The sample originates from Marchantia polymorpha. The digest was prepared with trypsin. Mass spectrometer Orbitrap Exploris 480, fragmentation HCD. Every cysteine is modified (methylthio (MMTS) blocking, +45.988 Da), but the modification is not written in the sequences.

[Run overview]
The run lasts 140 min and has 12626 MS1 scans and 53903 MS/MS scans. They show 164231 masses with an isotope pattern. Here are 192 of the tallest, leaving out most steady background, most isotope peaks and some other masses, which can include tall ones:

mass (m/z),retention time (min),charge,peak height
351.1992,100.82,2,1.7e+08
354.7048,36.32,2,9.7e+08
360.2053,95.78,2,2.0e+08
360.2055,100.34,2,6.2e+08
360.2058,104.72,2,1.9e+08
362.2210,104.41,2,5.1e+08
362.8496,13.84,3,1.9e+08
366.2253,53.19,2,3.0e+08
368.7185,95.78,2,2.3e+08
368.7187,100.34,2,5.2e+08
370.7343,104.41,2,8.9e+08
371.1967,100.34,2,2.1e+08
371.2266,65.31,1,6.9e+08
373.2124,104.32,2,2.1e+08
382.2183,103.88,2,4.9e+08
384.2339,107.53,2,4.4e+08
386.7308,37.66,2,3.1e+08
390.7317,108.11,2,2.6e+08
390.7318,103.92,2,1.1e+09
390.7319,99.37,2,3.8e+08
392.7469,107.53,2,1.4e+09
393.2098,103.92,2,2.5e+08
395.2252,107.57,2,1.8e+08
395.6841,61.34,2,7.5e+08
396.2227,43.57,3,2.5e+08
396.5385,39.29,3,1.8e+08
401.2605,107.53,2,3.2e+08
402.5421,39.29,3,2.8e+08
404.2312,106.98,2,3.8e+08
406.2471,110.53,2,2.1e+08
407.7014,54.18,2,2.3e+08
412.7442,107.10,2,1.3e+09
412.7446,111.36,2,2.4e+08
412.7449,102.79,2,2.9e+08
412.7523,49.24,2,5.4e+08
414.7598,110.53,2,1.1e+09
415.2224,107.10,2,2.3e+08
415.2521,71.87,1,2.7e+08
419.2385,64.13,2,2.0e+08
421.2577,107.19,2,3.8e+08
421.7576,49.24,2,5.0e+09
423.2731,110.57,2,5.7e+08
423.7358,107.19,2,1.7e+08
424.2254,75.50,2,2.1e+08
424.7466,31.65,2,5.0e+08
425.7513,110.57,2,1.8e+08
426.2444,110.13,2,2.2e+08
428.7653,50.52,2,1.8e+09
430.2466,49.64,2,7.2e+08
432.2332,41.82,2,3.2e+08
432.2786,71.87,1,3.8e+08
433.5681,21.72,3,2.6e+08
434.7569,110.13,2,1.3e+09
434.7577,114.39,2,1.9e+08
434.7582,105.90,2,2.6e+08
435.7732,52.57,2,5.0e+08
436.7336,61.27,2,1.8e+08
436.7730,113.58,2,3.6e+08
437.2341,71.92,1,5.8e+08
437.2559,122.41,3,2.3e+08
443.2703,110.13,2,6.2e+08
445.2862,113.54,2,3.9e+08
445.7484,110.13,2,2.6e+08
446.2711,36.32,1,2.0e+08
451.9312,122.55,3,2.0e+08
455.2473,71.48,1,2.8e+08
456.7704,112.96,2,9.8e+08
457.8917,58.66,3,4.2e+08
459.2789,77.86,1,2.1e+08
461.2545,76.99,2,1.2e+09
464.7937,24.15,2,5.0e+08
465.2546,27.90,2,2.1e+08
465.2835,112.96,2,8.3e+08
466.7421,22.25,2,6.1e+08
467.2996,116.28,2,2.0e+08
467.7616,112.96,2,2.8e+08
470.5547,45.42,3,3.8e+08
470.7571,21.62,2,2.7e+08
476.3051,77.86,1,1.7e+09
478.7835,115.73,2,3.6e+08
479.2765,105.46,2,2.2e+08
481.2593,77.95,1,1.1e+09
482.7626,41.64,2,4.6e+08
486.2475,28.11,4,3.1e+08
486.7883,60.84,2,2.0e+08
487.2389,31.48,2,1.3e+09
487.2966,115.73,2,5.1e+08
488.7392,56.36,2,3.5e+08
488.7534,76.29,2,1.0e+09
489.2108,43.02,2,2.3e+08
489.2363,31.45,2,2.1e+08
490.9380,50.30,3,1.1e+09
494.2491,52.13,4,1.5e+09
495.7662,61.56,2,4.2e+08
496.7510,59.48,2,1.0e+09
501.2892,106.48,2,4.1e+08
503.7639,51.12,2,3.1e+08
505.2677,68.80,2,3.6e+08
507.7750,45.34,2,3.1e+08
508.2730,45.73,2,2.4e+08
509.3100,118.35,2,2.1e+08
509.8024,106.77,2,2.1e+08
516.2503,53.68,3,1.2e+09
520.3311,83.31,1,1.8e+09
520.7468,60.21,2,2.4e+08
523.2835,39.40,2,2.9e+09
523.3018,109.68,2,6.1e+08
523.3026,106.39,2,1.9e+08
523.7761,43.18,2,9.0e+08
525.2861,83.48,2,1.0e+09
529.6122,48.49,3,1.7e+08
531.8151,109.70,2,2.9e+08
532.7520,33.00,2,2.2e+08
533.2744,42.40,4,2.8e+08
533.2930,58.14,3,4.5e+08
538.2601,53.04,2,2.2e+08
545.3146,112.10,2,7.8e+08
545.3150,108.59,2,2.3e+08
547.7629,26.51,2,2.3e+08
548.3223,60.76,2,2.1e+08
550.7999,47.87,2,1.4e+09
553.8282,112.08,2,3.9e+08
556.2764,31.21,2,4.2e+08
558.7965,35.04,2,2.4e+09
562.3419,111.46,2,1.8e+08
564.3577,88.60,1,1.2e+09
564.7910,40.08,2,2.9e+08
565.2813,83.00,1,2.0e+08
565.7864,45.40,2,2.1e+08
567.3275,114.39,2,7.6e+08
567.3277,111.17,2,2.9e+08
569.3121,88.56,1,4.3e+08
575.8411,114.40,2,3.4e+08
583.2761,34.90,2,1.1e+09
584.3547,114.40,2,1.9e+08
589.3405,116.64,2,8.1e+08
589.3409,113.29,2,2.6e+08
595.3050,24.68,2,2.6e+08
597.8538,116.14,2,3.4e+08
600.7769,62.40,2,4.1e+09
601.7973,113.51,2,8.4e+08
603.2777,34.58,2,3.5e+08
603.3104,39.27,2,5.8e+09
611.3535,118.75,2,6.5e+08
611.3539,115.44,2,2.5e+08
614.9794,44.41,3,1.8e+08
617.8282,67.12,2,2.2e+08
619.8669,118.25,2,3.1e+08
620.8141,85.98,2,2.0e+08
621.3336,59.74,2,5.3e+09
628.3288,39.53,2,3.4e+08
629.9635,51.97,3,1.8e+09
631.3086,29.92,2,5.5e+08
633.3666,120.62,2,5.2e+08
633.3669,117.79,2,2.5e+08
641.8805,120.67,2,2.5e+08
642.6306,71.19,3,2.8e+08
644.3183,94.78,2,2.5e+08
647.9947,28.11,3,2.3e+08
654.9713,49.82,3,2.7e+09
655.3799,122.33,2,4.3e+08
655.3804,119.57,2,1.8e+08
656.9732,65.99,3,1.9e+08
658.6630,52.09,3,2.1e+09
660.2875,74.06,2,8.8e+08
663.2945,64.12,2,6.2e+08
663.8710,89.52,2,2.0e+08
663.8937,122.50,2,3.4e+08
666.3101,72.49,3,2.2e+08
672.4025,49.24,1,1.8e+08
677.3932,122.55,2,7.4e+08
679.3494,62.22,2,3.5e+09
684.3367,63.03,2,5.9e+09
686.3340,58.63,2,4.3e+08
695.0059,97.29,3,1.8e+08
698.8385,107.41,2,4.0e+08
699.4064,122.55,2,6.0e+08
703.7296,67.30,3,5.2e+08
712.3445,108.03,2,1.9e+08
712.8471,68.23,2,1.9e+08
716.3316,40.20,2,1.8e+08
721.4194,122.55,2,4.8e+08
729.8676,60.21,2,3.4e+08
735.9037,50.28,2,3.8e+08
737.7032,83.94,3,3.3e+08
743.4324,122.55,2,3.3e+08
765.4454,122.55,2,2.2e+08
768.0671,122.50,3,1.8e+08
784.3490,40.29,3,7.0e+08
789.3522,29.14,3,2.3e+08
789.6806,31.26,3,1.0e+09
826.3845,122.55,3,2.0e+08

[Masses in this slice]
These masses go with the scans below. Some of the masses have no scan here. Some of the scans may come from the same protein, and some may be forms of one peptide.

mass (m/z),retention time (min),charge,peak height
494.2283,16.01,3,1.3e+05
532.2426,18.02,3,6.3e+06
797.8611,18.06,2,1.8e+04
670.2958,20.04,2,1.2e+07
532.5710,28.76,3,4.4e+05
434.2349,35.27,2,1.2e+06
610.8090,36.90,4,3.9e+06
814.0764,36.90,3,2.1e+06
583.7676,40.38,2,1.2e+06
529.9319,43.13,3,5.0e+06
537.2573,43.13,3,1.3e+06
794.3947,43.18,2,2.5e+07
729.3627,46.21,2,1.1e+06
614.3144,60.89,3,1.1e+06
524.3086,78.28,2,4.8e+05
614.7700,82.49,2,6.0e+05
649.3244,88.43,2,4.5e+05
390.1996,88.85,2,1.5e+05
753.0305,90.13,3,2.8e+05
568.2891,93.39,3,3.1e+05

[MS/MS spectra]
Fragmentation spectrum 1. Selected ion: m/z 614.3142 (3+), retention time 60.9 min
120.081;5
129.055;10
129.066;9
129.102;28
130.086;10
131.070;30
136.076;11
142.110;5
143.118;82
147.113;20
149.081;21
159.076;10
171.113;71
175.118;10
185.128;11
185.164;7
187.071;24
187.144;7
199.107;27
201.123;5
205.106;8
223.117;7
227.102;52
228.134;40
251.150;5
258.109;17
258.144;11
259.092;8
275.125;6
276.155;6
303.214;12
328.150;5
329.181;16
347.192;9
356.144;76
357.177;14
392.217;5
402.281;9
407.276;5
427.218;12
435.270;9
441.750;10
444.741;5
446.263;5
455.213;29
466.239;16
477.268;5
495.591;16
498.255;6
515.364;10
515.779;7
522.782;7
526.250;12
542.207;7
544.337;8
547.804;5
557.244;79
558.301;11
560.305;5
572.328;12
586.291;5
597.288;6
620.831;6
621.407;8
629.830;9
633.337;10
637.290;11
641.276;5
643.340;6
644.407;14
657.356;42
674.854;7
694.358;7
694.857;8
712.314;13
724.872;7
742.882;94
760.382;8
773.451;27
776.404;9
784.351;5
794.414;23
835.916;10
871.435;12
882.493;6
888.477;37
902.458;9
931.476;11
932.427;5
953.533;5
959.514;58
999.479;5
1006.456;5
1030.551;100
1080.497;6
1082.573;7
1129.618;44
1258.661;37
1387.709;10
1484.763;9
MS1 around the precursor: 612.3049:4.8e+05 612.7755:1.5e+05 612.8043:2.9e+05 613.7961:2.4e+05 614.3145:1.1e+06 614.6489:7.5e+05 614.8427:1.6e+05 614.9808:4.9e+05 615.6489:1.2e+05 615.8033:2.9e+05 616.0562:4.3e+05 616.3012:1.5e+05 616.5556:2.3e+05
Peptide: VAGEPEEVAADEELVRK
Estimated confidence: very strong, 99%
Alternative assignments: nothing close
From: Clu domain-containing protein (Mp_6g08800, A0AAF6BQ08)
Peak identities: 129.07 [int(AG)], 129.10 [y1-H2O], 130.09 [y1-NH3], 143.12 [a2], 147.11 [y1], 159.08 [int(GE-CO)], 171.11 [b2], 187.07 [int(GE)], 199.11 [int(EP-CO)], 227.10 [int(EP)], 228.13 [b3], 258.11 [int(AGE)], 259.09 [int(EE)], 303.21 [y2], 329.18 [a4], 356.14 [int(EPE)], 357.18 [b4], 402.28 [y3], 444.74 [y7++], 455.21 [int(PEEV)], 515.36 [y4], 515.78 [y9++], 526.25 [int(PEEVA)], 597.29 [int(PEEVAA)], 620.83 [y11-H2O++], 629.83 [y11++], 644.41 [y5], 694.36 [y12++], 694.86 [y12++ isotope], 712.31 [b7], 742.88 [y13++], 773.45 [y6], 835.92 [y15++], 871.44 [y16++], 888.48 [y7], 959.51 [y8], 1030.55 [y9], 1129.62 [y10], 1258.66 [y11], 1387.71 [y12], 1484.76 [y13]

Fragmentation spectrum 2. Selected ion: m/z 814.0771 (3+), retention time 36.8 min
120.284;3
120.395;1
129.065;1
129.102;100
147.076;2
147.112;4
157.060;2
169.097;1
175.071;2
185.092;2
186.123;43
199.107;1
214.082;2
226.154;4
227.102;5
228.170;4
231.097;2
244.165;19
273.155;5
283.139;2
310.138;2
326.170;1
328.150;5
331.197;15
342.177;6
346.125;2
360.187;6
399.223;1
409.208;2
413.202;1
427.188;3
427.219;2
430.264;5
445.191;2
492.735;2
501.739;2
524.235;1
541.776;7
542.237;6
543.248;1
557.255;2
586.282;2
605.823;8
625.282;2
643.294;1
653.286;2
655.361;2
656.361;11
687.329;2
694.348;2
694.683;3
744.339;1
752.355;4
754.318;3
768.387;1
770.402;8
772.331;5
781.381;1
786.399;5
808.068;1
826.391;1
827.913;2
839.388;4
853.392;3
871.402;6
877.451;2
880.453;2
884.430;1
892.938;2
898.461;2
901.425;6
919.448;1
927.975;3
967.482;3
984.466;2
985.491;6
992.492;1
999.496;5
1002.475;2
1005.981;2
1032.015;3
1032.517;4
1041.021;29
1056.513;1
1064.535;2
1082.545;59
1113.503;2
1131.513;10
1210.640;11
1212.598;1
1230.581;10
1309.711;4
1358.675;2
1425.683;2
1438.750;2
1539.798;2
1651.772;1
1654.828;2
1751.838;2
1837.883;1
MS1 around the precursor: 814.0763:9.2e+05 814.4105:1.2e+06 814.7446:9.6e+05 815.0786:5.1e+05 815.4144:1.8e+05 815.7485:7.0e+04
Peptide: SSGKPETVDTEVKPSQNPEVSPK
Estimated confidence: very strong, 99%
Alternative assignments: nothing close
From: Clu domain-containing protein (Mp_6g08800, A0AAF6BQ08)
Peak identities: 129.10 [y1-H2O], 147.08 [a2], 147.11 [y1], 157.06 [b2-H2O], 175.07 [b2], 185.09 [int(PS)], 186.12 [int(GK)], 199.11 [int(PE-CO)], 214.08 [b3-H2O], 226.15 [y2-H2O], 227.10 [int(PE)], 228.17 [int(VK)], 231.10 [int(ET)], 244.17 [y2], 273.16 [int(SGK)], 310.14 [int(PET-H2O)], 326.17 [int(PEV)], 328.15 [int(PET)], 331.20 [y3], 342.18 [b4-H2O], 346.13 [int(DTE)], 360.19 [b4], 413.20 [int(PEVS)], 427.22 [int(PETV)], 430.26 [y4], 445.19 [int(ETVD)], 492.74 [b10-H2O++], 501.74 [b10++], 541.78 [y10++], 557.26 [b11-H2O++], 586.28 [b6], 605.82 [y11++], 643.29 [int(PETVDT)], 653.29 [int(PSQNPE)], 655.36 [y12++], 656.36 [y6], 687.33 [b7], 768.39 [b8-H2O], 770.40 [y7], 786.40 [b8], 808.07 [parent-H2O+++], 827.91 [y15++], 877.45 [y16++], 880.45 [y8-H2O], 892.94 [b17++], 898.46 [y8], 901.43 [b9], 927.98 [y17++], 967.48 [y9-H2O], 984.47 [b10-H2O], 985.49 [y9], 992.49 [y18++], 1002.48 [b10], 1005.98 [b19++], 1032.02 [y19-H2O++], 1032.52 [y19-NH3++], 1041.02 [y19++], 1064.54 [y10-H2O], 1082.55 [y10], 1113.50 [b11-H2O], 1131.51 [b11], 1210.64 [y11], 1230.58 [b12], 1309.71 [y12], 1358.68 [b13], 1438.75 [y13], 1539.80 [y14], 1654.83 [y15]

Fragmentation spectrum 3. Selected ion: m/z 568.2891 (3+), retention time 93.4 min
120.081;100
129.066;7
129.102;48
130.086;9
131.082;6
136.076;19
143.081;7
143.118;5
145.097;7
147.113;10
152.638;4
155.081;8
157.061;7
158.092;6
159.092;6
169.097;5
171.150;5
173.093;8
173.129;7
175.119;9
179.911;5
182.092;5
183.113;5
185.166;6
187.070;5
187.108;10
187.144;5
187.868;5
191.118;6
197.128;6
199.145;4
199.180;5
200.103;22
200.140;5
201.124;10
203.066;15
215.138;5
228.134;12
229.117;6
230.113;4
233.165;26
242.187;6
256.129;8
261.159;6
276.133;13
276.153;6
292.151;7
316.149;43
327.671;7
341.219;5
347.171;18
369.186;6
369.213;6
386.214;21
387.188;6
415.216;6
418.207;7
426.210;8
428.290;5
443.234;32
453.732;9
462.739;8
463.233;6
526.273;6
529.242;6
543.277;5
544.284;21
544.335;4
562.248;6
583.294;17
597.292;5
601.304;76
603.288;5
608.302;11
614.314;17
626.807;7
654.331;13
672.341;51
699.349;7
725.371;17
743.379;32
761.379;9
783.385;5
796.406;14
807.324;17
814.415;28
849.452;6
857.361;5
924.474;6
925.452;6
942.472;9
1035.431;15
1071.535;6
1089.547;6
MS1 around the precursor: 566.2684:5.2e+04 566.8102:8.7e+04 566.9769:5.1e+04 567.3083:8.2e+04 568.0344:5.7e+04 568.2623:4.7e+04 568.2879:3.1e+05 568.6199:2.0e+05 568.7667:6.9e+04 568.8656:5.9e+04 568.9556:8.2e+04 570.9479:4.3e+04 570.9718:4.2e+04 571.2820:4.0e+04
Peptide: SDLVQAFQAAAGTGPGGR
Estimated confidence: very strong, 99%
Alternative assignments: nothing close
From: Clu domain-containing protein (Mp_6g08800, A0AAF6BQ08)
Peak identities: 120.08 [F immonium], 129.07 [int(AG)], 143.08 [int(AA)], 155.08 [int(GP)], 158.09 [y1-NH3], 175.12 [y1], 200.10 [int(QA)], 200.14 [int(VQ-CO)], 201.12 [int(DL-CO)], 203.07 [b2], 228.13 [int(VQ)], 229.12 [int(DL)], 230.11 [int(AGT)], 256.13 [int(TGP)], 276.13 [int(FQ)], 292.15 [y7-H2O++], 316.15 [b3], 327.67 [y8-H2O++], 341.22 [int(LVQ)], 347.17 [int(QAF)], 369.19 [y4-NH3], 386.21 [y4], 415.22 [b4], 418.21 [int(AFQA)], 426.21 [y5-NH3], 443.23 [y5], 462.74 [y11-H2O++], 526.27 [y6-H2O], 543.28 [b5], 544.28 [y6], 583.29 [y7-H2O], 597.29 [b6-NH3], 601.30 [y7], 614.31 [b6], 654.33 [y8-H2O], 672.34 [y8], 725.37 [y9-H2O], 743.38 [y9], 761.38 [b7], 796.41 [y10-H2O], 814.42 [y10], 925.45 [y11-NH3], 942.47 [y11], 1071.54 [y12-H2O], 1089.55 [y12]

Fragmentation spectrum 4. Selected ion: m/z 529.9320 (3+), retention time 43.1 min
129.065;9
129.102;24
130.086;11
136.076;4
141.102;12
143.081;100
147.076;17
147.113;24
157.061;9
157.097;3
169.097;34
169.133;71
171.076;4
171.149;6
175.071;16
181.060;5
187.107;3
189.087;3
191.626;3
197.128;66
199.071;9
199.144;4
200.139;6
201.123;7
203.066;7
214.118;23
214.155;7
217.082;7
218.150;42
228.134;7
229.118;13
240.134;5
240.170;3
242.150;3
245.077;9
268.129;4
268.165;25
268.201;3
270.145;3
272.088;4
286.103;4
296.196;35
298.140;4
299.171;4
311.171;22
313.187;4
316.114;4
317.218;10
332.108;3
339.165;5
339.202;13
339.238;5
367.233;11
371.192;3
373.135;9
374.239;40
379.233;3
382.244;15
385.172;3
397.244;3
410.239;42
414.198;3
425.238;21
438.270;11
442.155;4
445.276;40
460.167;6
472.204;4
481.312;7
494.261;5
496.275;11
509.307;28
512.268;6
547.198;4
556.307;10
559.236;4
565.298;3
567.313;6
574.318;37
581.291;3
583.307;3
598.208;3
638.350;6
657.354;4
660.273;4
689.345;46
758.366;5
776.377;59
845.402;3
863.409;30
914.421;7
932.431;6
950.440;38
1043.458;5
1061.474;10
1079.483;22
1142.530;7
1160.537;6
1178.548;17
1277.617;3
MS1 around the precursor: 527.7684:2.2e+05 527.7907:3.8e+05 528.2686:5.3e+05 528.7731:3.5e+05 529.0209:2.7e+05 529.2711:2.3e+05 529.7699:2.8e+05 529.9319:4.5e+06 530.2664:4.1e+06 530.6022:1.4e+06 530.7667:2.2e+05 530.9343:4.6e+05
Peptide: AAAPVVESSSDEAGVAK
Estimated confidence: very strong, 99%
Alternative assignments: nothing close
From: Clu domain-containing protein (Mp_6g08800, A0AAF6BQ08)
Peak identities: 129.07 [int(AG)], 129.10 [y1-H2O], 130.09 [y1-NH3], 141.10 [int(AP-CO)], 143.08 [b2], 147.08 [int(SS-CO)], 147.11 [y1], 157.06 [int(SS-H2O)], 157.10 [int(GV)], 169.10 [int(AP)], 169.13 [int(PV-CO)], 171.15 [int(VV-CO)], 175.07 [int(SS)], 189.09 [int(ES-CO)], 197.13 [int(PV)], 199.07 [int(ES-H2O)], 199.14 [int(VV)], 200.14 [y2-H2O], 201.12 [y2-NH3], 203.07 [int(SD)], 214.12 [b3], 217.08 [int(ES)], 218.15 [y2], 228.13 [int(AGV)], 229.12 [int(VE)], 240.13 [int(AAP)], 245.08 [int(DE)], 268.17 [int(APV)], 296.20 [int(PVV)], 299.17 [int(AGVA)], 311.17 [b4], 316.11 [int(DEA)], 317.22 [y3], 332.11 [int(SDE)], 339.20 [int(AAPV)], 367.23 [int(APVV)], 373.14 [int(DEAG)], 374.24 [y4], 382.24 [a5], 410.24 [b5], 425.24 [int(PVVE)], 445.28 [y5], 481.31 [a6], 509.31 [b6], 512.27 [int(PVVES)], 556.31 [y6-H2O], 574.32 [y6], 638.35 [b7], 689.35 [y7], 758.37 [y8-H2O], 776.38 [y8], 845.40 [y9-H2O], 863.41 [y9], 932.43 [y10-H2O], 950.44 [y10], 1061.47 [y11-H2O], 1079.48 [y11], 1160.54 [y12-H2O], 1178.55 [y12], 1277.62 [y13]

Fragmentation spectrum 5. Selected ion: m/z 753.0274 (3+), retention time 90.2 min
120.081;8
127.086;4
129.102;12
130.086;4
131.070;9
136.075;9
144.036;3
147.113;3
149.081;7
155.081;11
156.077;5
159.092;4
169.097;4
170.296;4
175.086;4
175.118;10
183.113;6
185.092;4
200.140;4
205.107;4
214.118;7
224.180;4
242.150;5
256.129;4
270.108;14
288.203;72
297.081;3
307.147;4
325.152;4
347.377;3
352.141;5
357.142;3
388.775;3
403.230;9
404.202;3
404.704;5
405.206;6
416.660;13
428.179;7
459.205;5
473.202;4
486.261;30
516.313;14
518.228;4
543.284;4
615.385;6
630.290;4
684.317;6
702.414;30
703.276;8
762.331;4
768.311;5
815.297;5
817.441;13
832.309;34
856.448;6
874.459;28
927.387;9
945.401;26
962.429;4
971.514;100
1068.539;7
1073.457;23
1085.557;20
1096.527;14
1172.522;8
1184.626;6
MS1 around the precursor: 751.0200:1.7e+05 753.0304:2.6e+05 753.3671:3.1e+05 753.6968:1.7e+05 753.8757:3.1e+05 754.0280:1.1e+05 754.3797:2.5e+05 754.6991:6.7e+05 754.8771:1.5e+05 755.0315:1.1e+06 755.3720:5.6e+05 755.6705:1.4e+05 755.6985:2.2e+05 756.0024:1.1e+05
Peptide: GPSGEQM(ox)ELQVNPGDSVLDLR
Estimated confidence: very strong, 99%
Alternative assignments: nothing close
From: Clu domain-containing protein (Mp_6g08800, A0AAF6BQ08)
Peak identities: 127.09 [a2], 155.08 [b2], 175.12 [y1], 185.09 [int(PS)], 214.12 [a3], 242.15 [int(LQ)], 270.11 [int(PGD)], 288.20 [y2], 357.14 [int(PGDS)], 403.23 [y3], 428.18 [b5], 486.26 [y9++], 516.31 [y4], 518.23 [int(QM(ox)EL)], 543.28 [y10++], 615.39 [y5], 702.41 [y6], 703.28 [b7], 768.31 [b8-CH4SO], 817.44 [y7], 832.31 [b8], 856.45 [y8-H2O], 874.46 [y8], 927.39 [b9-H2O], 945.40 [b9], 971.51 [y9], 1068.54 [y10-NH3], 1073.46 [b10], 1085.56 [y10], 1172.52 [b11], 1184.63 [y11]

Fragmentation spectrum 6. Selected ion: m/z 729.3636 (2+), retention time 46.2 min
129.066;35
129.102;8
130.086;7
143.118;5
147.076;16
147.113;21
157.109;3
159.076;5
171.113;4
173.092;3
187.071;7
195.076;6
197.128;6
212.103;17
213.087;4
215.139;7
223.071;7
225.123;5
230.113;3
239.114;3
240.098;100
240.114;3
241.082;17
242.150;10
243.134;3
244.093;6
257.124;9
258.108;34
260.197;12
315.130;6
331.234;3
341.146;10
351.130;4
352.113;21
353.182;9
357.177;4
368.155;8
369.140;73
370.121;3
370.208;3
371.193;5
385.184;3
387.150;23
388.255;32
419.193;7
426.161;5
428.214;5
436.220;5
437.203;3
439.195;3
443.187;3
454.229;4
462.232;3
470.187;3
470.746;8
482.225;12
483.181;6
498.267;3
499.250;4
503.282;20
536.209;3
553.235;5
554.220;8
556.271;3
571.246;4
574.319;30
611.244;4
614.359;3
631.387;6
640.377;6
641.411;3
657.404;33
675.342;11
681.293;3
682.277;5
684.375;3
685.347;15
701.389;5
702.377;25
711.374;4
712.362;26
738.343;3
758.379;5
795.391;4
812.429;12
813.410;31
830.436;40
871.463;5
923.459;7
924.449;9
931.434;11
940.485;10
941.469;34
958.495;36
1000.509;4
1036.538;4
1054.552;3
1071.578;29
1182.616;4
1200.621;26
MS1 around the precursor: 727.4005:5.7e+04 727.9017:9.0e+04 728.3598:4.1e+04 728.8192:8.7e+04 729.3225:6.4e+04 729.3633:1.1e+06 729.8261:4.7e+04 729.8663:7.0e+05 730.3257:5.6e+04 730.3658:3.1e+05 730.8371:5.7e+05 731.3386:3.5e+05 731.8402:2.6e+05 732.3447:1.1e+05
Peptide: EQELQQQADGAIK
Estimated confidence: very strong, 99%
Alternative assignments: nothing close
From: Clu domain-containing protein (Mp_6g08800, A0AAF6BQ08)
Peak identities: 129.07 [int(GA)], 129.10 [y1-H2O], 130.09 [y1-NH3], 147.11 [y1], 159.08 [int(AD-CO)], 187.07 [int(AD)], 215.14 [int(EL-CO)], 225.12 [int(EL-H2O)], 230.11 [a2], 240.10 [b2-H2O], 241.08 [b2-NH3], 242.15 [int(LQ)], 243.13 [int(EL)], 244.09 [int(ADG)], 257.12 [int(QQ)], 258.11 [b2], 260.20 [y2], 315.13 [int(QAD)], 331.23 [y3], 353.18 [int(QEL-H2O)], 357.18 [int(DGAI)], 369.14 [b3-H2O], 370.12 [b3-NH3], 370.21 [int(LQQ)], 371.19 [int(QEL)], 385.18 [int(QQQ)], 387.15 [b3], 388.26 [y4], 443.19 [int(QQAD)], 470.75 [y9-H2O++], 482.23 [b4-H2O], 498.27 [int(LQQQ)], 499.25 [int(QELQ)], 503.28 [y5], 574.32 [y6], 685.35 [y7-NH3], 702.38 [y7], 738.34 [b6-H2O], 812.43 [y8-H2O], 813.41 [y8-NH3], 830.44 [y8], 940.49 [y9-H2O], 941.47 [y9-NH3], 958.50 [y9], 1054.55 [y10-NH3], 1071.58 [y10], 1182.62 [y11-H2O], 1200.62 [y11]

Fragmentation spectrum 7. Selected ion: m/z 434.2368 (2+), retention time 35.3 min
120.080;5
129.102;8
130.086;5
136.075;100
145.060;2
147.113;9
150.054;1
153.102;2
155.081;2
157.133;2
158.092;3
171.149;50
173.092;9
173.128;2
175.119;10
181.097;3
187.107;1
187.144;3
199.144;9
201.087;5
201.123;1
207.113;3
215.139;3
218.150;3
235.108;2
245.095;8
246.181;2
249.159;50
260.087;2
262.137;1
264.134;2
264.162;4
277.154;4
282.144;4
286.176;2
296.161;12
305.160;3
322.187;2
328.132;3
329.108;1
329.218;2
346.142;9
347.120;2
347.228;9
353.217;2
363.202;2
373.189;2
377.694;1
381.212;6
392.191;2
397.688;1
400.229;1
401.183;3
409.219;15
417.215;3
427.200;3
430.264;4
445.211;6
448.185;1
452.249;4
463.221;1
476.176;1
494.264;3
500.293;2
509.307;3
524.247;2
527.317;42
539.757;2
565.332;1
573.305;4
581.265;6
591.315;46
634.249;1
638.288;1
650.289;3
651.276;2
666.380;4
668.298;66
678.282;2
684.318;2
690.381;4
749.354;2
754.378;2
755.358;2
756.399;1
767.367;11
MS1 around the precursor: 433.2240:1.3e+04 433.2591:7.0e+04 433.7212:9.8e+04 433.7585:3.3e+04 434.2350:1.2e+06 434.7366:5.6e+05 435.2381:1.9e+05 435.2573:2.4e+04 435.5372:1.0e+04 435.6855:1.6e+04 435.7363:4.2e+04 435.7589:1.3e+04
Peptide: LYPM(ox)TVK
Estimated confidence: very strong, 99%
Alternative assignments: nothing close
From: Clu domain-containing protein (Mp_6g08800, A0AAF6BQ08)
Peak identities: 129.10 [y1-H2O], 130.09 [y1-NH3], 136.08 [Y immonium], 147.11 [y1], 246.18 [y2], 249.16 [a2], 264.16 [y5-CH4SO++], 277.15 [b2], 296.16 [y5++], 328.13 [int(PM(ox)T-H2O)], 329.22 [y3-H2O], 346.14 [int(PM(ox)T)], 347.23 [y3], 377.69 [y6++], 430.26 [y4-CH4SO], 445.21 [int(PM(ox)TV)], 494.26 [y4], 527.32 [y5-CH4SO], 573.31 [y5-H2O], 591.32 [y5], 690.38 [y6-CH4SO], 754.38 [y6]
Probably co-isolated: VVSGDSFR, charge 2, m/z 433.72; its peaks: 175.12 [y1], 199.14 [b2], 286.18 [b3], 322.19 [y2], 409.22 [y3], 524.25 [y4], 581.27 [y5], 668.30 [y6], 767.37 [y7]

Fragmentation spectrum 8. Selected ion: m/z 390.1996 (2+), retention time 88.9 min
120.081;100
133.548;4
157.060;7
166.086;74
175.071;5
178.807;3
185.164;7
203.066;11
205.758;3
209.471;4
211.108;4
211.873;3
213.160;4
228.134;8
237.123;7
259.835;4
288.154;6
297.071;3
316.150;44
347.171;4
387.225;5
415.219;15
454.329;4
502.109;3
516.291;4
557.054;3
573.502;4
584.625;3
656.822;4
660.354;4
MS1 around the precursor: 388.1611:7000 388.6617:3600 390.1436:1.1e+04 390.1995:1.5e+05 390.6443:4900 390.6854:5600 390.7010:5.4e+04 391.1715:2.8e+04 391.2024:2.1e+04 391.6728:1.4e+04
Relative to scan 3, the neutral mass is about 923.46 Da lighter. The peaks in common include that scan's b2, b3 and b4. Shifted by that mass: that scan's y12 to 166.09 (y1 here).
Peptide: SDLVQAF
Estimated confidence: strong, 95%
Alternative assignments: nothing close
From: Clu domain-containing protein (Mp_6g08800, A0AAF6BQ08)
Peak identities: 120.08 [F immonium], 166.09 [y1], 175.07 [a2], 185.16 [int(LV-CO)], 203.07 [b2], 213.16 [int(LV)], 228.13 [int(VQ)], 237.12 [y2], 288.15 [a3], 316.15 [b3], 347.17 [y3-H2O], 387.23 [a4], 415.22 [b4]

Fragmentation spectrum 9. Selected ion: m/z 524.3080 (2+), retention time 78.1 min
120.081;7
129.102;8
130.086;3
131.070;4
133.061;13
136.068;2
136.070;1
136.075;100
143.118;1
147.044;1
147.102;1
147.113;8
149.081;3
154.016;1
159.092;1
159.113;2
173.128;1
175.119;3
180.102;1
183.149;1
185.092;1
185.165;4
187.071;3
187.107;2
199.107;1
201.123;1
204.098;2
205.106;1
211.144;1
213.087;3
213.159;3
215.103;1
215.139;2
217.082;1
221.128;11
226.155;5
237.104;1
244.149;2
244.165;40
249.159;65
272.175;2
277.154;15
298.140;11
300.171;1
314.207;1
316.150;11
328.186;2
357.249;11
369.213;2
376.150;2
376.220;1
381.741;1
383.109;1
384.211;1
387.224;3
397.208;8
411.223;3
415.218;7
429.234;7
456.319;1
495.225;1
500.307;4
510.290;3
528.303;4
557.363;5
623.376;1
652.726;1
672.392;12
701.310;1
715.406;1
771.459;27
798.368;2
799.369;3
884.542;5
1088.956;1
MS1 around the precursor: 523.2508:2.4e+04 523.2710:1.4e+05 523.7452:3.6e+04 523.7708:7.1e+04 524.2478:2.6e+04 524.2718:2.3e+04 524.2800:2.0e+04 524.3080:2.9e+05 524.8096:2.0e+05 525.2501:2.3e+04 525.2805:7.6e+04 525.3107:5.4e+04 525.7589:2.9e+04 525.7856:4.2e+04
Peptide: YLVDTVLPK
Estimated confidence: very strong, 99%
Alternative assignments: nothing close
From: Clu domain-containing protein (Mp_6g08800, A0AAF6BQ08)
Peak identities: 129.10 [y1-H2O], 130.09 [y1-NH3], 136.08 [Y immonium], 147.11 [y1], 173.13 [int(TV-CO)], 183.15 [int(LP-CO)], 185.17 [int(LV-CO)], 187.11 [int(VD-CO)], 201.12 [int(TV)], 211.14 [int(LP)], 213.16 [int(LV)], 215.10 [int(VD)], 217.08 [int(DT)], 226.16 [y2-H2O], 244.17 [y2], 249.16 [a2], 277.15 [b2], 298.14 [int(VDT-H2O)], 314.21 [int(TVL)], 316.15 [int(VDT)], 328.19 [y6-NH3++], 357.25 [y3], 376.22 [b3], 415.22 [int(VDTV)], 429.23 [int(LVDT)], 456.32 [y4], 557.36 [y5], 672.39 [y6], 771.46 [y7], 884.54 [y8]

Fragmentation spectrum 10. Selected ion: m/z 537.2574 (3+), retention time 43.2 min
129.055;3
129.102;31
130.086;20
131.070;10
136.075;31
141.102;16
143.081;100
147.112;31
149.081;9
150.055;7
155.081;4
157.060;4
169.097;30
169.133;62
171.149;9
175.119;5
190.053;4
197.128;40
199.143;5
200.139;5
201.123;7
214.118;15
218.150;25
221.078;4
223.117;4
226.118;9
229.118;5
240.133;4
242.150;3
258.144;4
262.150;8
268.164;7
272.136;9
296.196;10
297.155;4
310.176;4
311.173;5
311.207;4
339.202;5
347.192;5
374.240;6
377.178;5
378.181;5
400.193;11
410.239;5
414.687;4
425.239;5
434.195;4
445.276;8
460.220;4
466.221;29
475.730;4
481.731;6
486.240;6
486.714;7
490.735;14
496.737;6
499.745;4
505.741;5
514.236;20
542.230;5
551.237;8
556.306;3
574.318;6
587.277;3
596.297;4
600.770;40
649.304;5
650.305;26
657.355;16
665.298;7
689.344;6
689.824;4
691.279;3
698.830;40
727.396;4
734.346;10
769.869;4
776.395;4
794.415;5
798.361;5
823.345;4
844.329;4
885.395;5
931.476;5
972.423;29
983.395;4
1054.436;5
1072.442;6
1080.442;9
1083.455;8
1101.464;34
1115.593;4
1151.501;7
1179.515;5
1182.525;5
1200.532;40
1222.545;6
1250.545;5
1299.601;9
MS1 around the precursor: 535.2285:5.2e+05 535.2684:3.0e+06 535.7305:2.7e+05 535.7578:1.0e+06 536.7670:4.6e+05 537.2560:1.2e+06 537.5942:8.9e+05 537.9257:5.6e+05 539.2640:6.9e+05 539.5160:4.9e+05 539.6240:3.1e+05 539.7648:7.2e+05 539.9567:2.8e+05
Against scan 4, the neutral mass is about 21.98 Da heavier. Shared peaks include that scan's b3, b4, b5, y1, y2, y4, y5 and y6. Shifted by that mass: scan 4's y8 to 798.36, y9 to 885.40, y10 to 972.42, y11 to 1101.46, y12 to 1200.53.
Peptide: AAAPVVESSSDEAGVAK with a sodium ion in place of a proton (+21.982 Da) (unlocalised)
Estimated confidence: strong, 90%
Alternative assignments: nothing close
From: Clu domain-containing protein (Mp_6g08800, A0AAF6BQ08)
Peak identities: 129.10 [y1-H2O], 130.09 [y1-NH3], 141.10 [int(AP-CO)], 143.08 [b2], 147.11 [y1], 169.10 [int(AP)], 169.13 [int(PV-CO)], 171.15 [int(VV-CO)], 197.13 [int(PV)], 199.14 [int(VV)], 200.14 [y2-H2O], 201.12 [y2-NH3], 214.12 [b3], 218.15 [y2], 229.12 [int(VE)], 240.13 [int(AAP)], 268.16 [int(APV)], 296.20 [int(PVV)], 311.17 [b4], 339.20 [int(AAPV)], 374.24 [y4], 410.24 [b5], 425.24 [int(PVVE)], 434.20 [y9-H2O++], 445.28 [y5], 466.22 [y14+++], 486.71 [y10++], 542.23 [y11-H2O++], 551.24 [y11++], 556.31 [y6-H2O], 574.32 [y6], 600.77 [y12++], 650.31 [y13++], 689.82 [y14-H2O++], 698.83 [y14++], 734.35 [y15++], 769.87 [y16++], 798.36 [y8], 885.40 [y9], 972.42 [y10], 1083.46 [y11-H2O], 1101.46 [y11], 1182.53 [y12-H2O], 1200.53 [y12], 1299.60 [y13]

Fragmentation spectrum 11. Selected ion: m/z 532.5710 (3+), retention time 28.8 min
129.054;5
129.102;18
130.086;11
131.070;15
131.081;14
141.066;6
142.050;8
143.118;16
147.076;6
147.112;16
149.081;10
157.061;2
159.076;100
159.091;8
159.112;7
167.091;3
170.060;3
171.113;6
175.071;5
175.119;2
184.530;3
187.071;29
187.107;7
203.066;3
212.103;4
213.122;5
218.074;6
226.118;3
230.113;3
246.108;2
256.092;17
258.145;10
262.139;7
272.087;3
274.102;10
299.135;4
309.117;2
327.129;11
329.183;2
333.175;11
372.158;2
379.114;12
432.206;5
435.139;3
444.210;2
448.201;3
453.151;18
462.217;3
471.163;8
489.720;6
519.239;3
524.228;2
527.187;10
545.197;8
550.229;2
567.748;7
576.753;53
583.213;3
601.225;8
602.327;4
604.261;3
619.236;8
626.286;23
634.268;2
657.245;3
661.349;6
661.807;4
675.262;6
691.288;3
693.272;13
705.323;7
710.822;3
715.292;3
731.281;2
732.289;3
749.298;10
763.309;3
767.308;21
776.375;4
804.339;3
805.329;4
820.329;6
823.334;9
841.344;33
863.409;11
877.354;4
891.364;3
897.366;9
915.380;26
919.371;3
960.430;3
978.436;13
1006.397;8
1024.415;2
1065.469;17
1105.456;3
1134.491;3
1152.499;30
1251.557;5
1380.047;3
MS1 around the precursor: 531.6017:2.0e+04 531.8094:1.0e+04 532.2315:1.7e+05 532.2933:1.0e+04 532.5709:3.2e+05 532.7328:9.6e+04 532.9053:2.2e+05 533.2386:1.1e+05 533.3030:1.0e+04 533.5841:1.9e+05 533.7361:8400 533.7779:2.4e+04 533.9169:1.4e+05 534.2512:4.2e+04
Peptide: N(deam)ASAVSSDSDKAEADK
Estimated confidence: very strong, 98%
Alternative assignments: nothing close
From: Clu domain-containing protein (Mp_6g08800, A0AAF6BQ08)
Peak identities: 129.10 [y1-H2O], 130.09 [y1-NH3], 143.12 [int(AV-CO)], 147.08 [int(SS-CO)], 147.11 [y1], 157.06 [int(SS-H2O)], 159.08 [a2], 159.11 [int(VS-CO)], 167.09 [y3++], 171.11 [int(AV)], 175.07 [int(SS)], 187.07 [b2], 187.11 [int(VS)], 203.07 [int(SD)], 212.10 [int(ASA-H2O)], 230.11 [int(ASA)], 246.11 [a3], 256.09 [b3-H2O], 258.15 [int(SAV)], 262.14 [y2], 274.10 [b3], 327.13 [b4-H2O], 329.18 [int(KAE)], 333.18 [y3], 432.21 [y8++], 444.21 [b5], 462.22 [y4], 489.72 [y9++], 524.23 [y10-H2O++], 567.75 [b12++], 576.75 [y11++], 626.29 [y12++], 661.35 [y6], 661.81 [y13++], 705.32 [y14++], 715.29 [b8-H2O], 776.38 [y7], 820.33 [b9], 863.41 [y8], 960.43 [y9-H2O], 978.44 [y9], 1065.47 [y10], 1134.49 [b12], 1152.50 [y11], 1251.56 [y12]

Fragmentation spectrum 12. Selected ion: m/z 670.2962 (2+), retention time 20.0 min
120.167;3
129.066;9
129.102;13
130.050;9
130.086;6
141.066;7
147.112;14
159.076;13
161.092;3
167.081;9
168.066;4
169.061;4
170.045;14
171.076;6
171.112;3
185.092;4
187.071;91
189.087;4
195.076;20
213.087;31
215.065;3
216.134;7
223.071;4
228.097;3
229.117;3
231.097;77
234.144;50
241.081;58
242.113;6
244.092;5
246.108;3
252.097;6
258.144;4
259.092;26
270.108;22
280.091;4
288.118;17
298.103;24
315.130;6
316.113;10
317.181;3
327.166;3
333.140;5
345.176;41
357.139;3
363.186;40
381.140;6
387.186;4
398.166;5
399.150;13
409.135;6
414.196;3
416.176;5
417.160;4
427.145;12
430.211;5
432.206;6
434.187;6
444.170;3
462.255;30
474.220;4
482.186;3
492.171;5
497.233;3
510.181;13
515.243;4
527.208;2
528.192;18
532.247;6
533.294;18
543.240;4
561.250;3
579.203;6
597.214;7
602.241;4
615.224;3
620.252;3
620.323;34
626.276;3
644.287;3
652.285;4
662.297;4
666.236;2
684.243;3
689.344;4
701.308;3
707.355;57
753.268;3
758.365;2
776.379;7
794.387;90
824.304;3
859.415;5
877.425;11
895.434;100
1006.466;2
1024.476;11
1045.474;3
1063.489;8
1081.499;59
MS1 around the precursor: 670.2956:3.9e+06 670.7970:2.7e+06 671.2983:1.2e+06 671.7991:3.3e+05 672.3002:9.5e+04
Peptide: EEGETSSSAVESK
Estimated confidence: very strong, 99%
Alternative assignments: nothing close
From: Clu domain-containing protein (Mp_6g08800, A0AAF6BQ08)
Peak identities: 129.10 [y1-H2O], 130.09 [y1-NH3], 141.07 [int(SA-H2O)], 147.11 [y1], 159.08 [int(SA)], 161.09 [int(TS-CO)], 169.06 [int(EG-H2O)], 171.08 [int(TS-H2O)], 171.11 [int(AV)], 187.07 [int(EG)], 189.09 [int(TS)], 216.13 [y2-H2O], 228.10 [int(SSA-H2O)], 229.12 [int(VE)], 231.10 [a2], 234.14 [y2], 241.08 [b2-H2O], 246.11 [int(SSA)], 258.14 [int(SAV)], 259.09 [b2], 288.12 [a3], 298.10 [b3-H2O], 316.11 [b3], 333.14 [int(SSSA)], 345.18 [y3-H2O], 363.19 [y3], 387.19 [int(SAVE)], 417.16 [int(EGET)], 427.15 [b4-H2O], 462.26 [y4], 528.19 [b5-H2O], 532.25 [y11-H2O++], 533.29 [y5], 615.22 [b6-H2O], 620.32 [y6], 689.34 [y7-H2O], 707.36 [y7], 776.38 [y8-H2O], 794.39 [y8], 877.43 [y9-H2O], 895.43 [y9], 1006.47 [y10-H2O], 1024.48 [y10], 1063.49 [y11-H2O], 1081.50 [y11]

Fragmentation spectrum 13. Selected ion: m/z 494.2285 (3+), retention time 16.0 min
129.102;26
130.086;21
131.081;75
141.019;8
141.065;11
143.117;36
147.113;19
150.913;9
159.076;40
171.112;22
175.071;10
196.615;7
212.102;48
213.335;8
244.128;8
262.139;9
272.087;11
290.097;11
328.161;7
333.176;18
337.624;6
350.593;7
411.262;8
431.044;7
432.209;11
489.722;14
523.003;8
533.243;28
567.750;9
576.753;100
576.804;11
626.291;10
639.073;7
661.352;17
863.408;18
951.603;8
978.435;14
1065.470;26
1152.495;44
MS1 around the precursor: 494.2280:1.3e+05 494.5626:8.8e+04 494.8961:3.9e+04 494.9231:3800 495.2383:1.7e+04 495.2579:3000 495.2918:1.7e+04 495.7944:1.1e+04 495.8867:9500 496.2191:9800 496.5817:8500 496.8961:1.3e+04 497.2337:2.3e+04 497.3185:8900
Compared with scan 11, this peptide measures about 115.03 Da lighter. Shared peaks include scan 11's y8, y8++, y9, y9++, y10, y11, y11++ and y12++. Moved by the same mass: that scan's b3 to 159.08 (b2 here).
Peptide: ASAVSSDSDKAEADK
Estimated confidence: very strong, 99%
Alternative assignments: nothing close
From: Clu domain-containing protein (Mp_6g08800, A0AAF6BQ08)
Peak identities: 129.10 [y1-H2O], 130.09 [y1-NH3], 131.08 [a2], 141.07 [b2-H2O], 143.12 [int(AV-CO)], 147.11 [y1], 159.08 [b2], 171.11 [int(AV)], 175.07 [int(SS)], 212.10 [b3-H2O], 244.13 [y2-H2O], 262.14 [y2], 272.09 [int(SSD-H2O)], 290.10 [int(SSD)], 333.18 [y3], 432.21 [y8++], 489.72 [y9++], 533.24 [y10++], 567.75 [y11-H2O++], 576.75 [y11++], 626.29 [y12++], 661.35 [y6], 863.41 [y8], 978.44 [y9], 1065.47 [y10], 1152.50 [y11]

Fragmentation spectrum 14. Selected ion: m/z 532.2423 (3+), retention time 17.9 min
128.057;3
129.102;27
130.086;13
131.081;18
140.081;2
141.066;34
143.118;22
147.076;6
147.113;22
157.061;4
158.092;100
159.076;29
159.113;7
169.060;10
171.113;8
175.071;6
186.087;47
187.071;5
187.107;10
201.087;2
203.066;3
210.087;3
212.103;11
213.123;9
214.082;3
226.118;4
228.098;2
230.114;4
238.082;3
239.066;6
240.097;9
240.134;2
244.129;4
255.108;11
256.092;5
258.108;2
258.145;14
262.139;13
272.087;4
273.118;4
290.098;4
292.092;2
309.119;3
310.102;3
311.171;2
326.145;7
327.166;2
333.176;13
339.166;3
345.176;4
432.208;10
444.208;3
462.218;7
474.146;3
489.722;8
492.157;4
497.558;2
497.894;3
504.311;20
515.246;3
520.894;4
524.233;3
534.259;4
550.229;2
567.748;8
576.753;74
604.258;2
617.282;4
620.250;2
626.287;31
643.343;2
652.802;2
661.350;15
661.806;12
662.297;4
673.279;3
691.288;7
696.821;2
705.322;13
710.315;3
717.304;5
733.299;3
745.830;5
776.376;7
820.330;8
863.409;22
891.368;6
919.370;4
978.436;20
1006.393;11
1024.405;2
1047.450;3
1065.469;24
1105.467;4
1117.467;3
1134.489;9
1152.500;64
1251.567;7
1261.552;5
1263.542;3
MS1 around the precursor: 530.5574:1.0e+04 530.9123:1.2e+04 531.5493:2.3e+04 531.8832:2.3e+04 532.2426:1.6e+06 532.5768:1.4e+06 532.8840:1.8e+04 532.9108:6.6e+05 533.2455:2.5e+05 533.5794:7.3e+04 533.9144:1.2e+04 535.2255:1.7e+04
Relative to scan 11, the neutral mass is about 0.99 Da lighter. Recurring here: scan 11's y9++, y10, y11, y11++, y12, y12++, y13++ and y14++. Moved by the same mass: scan 11's b2 to 186.09, b3 to 273.12.
Peptide: NASAVSSDSDKAEADK
Estimated confidence: very strong, 99%
Alternative assignments: nothing close
From: Clu domain-containing protein (Mp_6g08800, A0AAF6BQ08)
Peak identities: 129.10 [y1-H2O], 130.09 [y1-NH3], 131.08 [int(AS-CO)], 141.07 [int(AS-H2O)], 143.12 [int(AV-CO)], 147.08 [int(SS-CO)], 147.11 [y1], 157.06 [int(SS-H2O)], 158.09 [a2], 159.08 [int(AS)], 159.11 [int(VS-CO)], 169.06 [b2-NH3], 171.11 [int(AV)], 175.07 [int(SS)], 186.09 [b2], 187.07 [int(AD)], 187.11 [int(VS)], 201.09 [int(AE)], 203.07 [int(SD)], 212.10 [int(ASA-H2O)], 230.11 [int(ASA)], 240.13 [int(SAV-H2O)], 244.13 [y2-H2O], 255.11 [b3-H2O], 256.09 [b3-NH3], 258.15 [int(SAV)], 262.14 [y2], 272.09 [int(SSD-H2O)], 273.12 [b3], 290.10 [int(SSD)], 326.15 [b4-H2O], 333.18 [y3], 345.18 [int(SAVS)], 432.21 [y8++], 444.21 [y4-H2O], 462.22 [y4], 489.72 [y9++], 515.25 [y5-H2O], 524.23 [y10-H2O++], 567.75 [y11-H2O++], 576.75 [y11++], 617.28 [b7], 626.29 [y12++], 643.34 [y6-H2O], 652.80 [y13-H2O++], 661.35 [y6], 661.81 [y13++], 705.32 [y14++], 776.38 [y7], 863.41 [y8], 978.44 [y9], 1047.45 [y10-H2O], 1065.47 [y10], 1134.49 [y11-H2O], 1152.50 [y11], 1251.57 [y12]

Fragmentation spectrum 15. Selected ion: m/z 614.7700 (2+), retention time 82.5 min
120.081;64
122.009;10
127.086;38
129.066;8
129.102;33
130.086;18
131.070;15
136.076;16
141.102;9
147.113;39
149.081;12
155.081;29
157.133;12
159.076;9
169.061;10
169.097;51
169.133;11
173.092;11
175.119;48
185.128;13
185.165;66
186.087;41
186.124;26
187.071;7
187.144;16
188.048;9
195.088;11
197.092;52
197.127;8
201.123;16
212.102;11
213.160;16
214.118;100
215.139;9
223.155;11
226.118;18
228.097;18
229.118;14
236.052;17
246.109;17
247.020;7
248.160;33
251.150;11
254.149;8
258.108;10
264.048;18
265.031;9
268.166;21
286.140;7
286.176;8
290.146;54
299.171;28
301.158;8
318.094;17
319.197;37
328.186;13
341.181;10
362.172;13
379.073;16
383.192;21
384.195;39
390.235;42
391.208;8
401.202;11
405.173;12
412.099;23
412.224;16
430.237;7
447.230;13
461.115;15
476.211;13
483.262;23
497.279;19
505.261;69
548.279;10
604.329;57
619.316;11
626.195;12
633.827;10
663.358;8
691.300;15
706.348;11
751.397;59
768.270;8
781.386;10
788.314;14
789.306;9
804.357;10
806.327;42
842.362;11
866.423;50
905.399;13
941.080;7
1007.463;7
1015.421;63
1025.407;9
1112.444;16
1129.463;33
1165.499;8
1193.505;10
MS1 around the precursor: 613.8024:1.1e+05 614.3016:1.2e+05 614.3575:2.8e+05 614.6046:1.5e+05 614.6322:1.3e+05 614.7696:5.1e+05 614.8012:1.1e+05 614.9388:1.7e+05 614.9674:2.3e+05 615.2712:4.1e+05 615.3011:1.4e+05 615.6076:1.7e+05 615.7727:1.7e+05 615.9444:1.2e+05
Peptide: VNCDFVDAATK
Estimated confidence: very strong, 99%
Alternative assignments: nothing close
From: Clu domain-containing protein (Mp_6g08800, A0AAF6BQ08)
Peak identities: 120.08 [F immonium], 129.10 [y1-H2O], 130.09 [y1-NH3], 147.11 [y1], 186.12 [a2], 197.09 [b2-NH3], 214.12 [b2], 248.16 [y2], 258.11 [int(DAA)], 286.14 [int(VDA)], 319.20 [y3], 362.17 [int(DFV)], 379.07 [int(NCD)], 390.24 [y4], 412.10 [int(CDF)], 461.12 [b4-NH3], 505.26 [y5], 604.33 [y6], 751.40 [y7], 866.42 [y8], 1015.42 [y9], 1112.44 [y10-NH3], 1129.46 [y10]

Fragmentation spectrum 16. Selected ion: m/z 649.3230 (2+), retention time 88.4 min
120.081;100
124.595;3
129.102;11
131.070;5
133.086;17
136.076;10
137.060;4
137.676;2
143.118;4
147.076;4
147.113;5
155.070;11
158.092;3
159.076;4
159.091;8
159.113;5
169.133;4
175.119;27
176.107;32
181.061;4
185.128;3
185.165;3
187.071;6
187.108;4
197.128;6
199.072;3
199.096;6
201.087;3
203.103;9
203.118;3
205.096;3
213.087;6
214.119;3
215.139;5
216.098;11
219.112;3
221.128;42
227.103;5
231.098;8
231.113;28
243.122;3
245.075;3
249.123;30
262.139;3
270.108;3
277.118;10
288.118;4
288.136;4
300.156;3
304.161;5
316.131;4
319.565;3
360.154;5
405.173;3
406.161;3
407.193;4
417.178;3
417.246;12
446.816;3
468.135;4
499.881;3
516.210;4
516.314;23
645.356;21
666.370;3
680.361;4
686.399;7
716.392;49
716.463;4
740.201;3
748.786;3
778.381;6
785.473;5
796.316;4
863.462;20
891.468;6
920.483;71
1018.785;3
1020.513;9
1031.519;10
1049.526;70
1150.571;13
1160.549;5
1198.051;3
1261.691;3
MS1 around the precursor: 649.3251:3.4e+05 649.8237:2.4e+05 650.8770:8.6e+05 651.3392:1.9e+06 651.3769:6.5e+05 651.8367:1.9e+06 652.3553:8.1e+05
Peptide: FTEGFAEVLER
Estimated confidence: very strong, 99%
Alternative assignments: nothing close
From: Clu domain-containing protein (Mp_6g08800, A0AAF6BQ08)
Peak identities: 120.08 [F immonium], 158.09 [y1-NH3], 159.08 [int(EG-CO)], 175.12 [y1], 187.07 [int(EG)], 201.09 [int(AE)], 203.10 [int(TE-CO)], 205.10 [int(GF)], 213.09 [int(TE-H2O)], 219.11 [int(FA)], 221.13 [a2], 231.10 [int(TE)], 231.11 [b2-H2O], 249.12 [b2], 270.11 [int(TEG-H2O)], 288.12 [int(TEG)], 300.16 [int(AEV)], 304.16 [y2], 360.15 [b3-H2O], 417.18 [b4-H2O], 417.25 [y3], 516.31 [y4], 645.36 [y5], 716.39 [y6], 863.46 [y7], 920.48 [y8], 1031.52 [y9-H2O], 1049.53 [y9], 1150.57 [y10]

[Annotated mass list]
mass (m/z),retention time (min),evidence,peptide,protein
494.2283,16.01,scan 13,ASAVSSDSDKAEADK,Clu domain-containing protein (A0AAF6BQ08)
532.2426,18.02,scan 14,NASAVSSDSDKAEADK,Clu domain-containing protein (A0AAF6BQ08)
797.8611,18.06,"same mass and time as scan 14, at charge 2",NASAVSSDSDKAEADK,Clu domain-containing protein (A0AAF6BQ08)
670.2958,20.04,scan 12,EEGETSSSAVESK,Clu domain-containing protein (A0AAF6BQ08)
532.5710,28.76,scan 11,N(deam)ASAVSSDSDKAEADK,Clu domain-containing protein (A0AAF6BQ08)
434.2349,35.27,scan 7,LYPM(ox)TVK,Clu domain-containing protein (A0AAF6BQ08)
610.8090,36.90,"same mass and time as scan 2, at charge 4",SSGKPETVDTEVKPSQNPEVSPK,Clu domain-containing protein (A0AAF6BQ08)
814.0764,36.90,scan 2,SSGKPETVDTEVKPSQNPEVSPK,Clu domain-containing protein (A0AAF6BQ08)
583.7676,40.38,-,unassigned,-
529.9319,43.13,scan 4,AAAPVVESSSDEAGVAK,Clu domain-containing protein (A0AAF6BQ08)
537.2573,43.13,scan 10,"AAAPVVESSSDEAGVAK, carrying a sodium ion in place of a proton (+21.982 Da) at an undetermined site",Clu domain-containing protein (A0AAF6BQ08)
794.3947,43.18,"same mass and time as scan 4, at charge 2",AAAPVVESSSDEAGVAK,Clu domain-containing protein (A0AAF6BQ08)
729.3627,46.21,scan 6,EQELQQQADGAIK,Clu domain-containing protein (A0AAF6BQ08)
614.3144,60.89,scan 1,VAGEPEEVAADEELVRK,Clu domain-containing protein (A0AAF6BQ08)
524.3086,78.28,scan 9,YLVDTVLPK,Clu domain-containing protein (A0AAF6BQ08)
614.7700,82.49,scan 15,VNCDFVDAATK,Clu domain-containing protein (A0AAF6BQ08)
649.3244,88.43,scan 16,FTEGFAEVLER,Clu domain-containing protein (A0AAF6BQ08)
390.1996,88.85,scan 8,SDLVQAF,Clu domain-containing protein (A0AAF6BQ08)
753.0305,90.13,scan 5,GPSGEQM(ox)ELQVNPGDSVLDLR,Clu domain-containing protein (A0AAF6BQ08)
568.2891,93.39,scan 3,SDLVQAFQAAAGTGPGGR,Clu domain-containing protein (A0AAF6BQ08)

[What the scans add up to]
- Scans 1, 2, 3, 4, 5, 6, 7, 8, 9, 10, 11, 12, 13, 14, 15 and 16: 14 peptides of Clu domain-containing protein (Mp_6g08800, A0AAF6BQ08). These scans cover residues 33-55, 58-74, 97-124, 223-235, 362-372, 454-464, 511-523, 780-796, 800-808, 942-957 and 1330-1347 of its 1500 residues.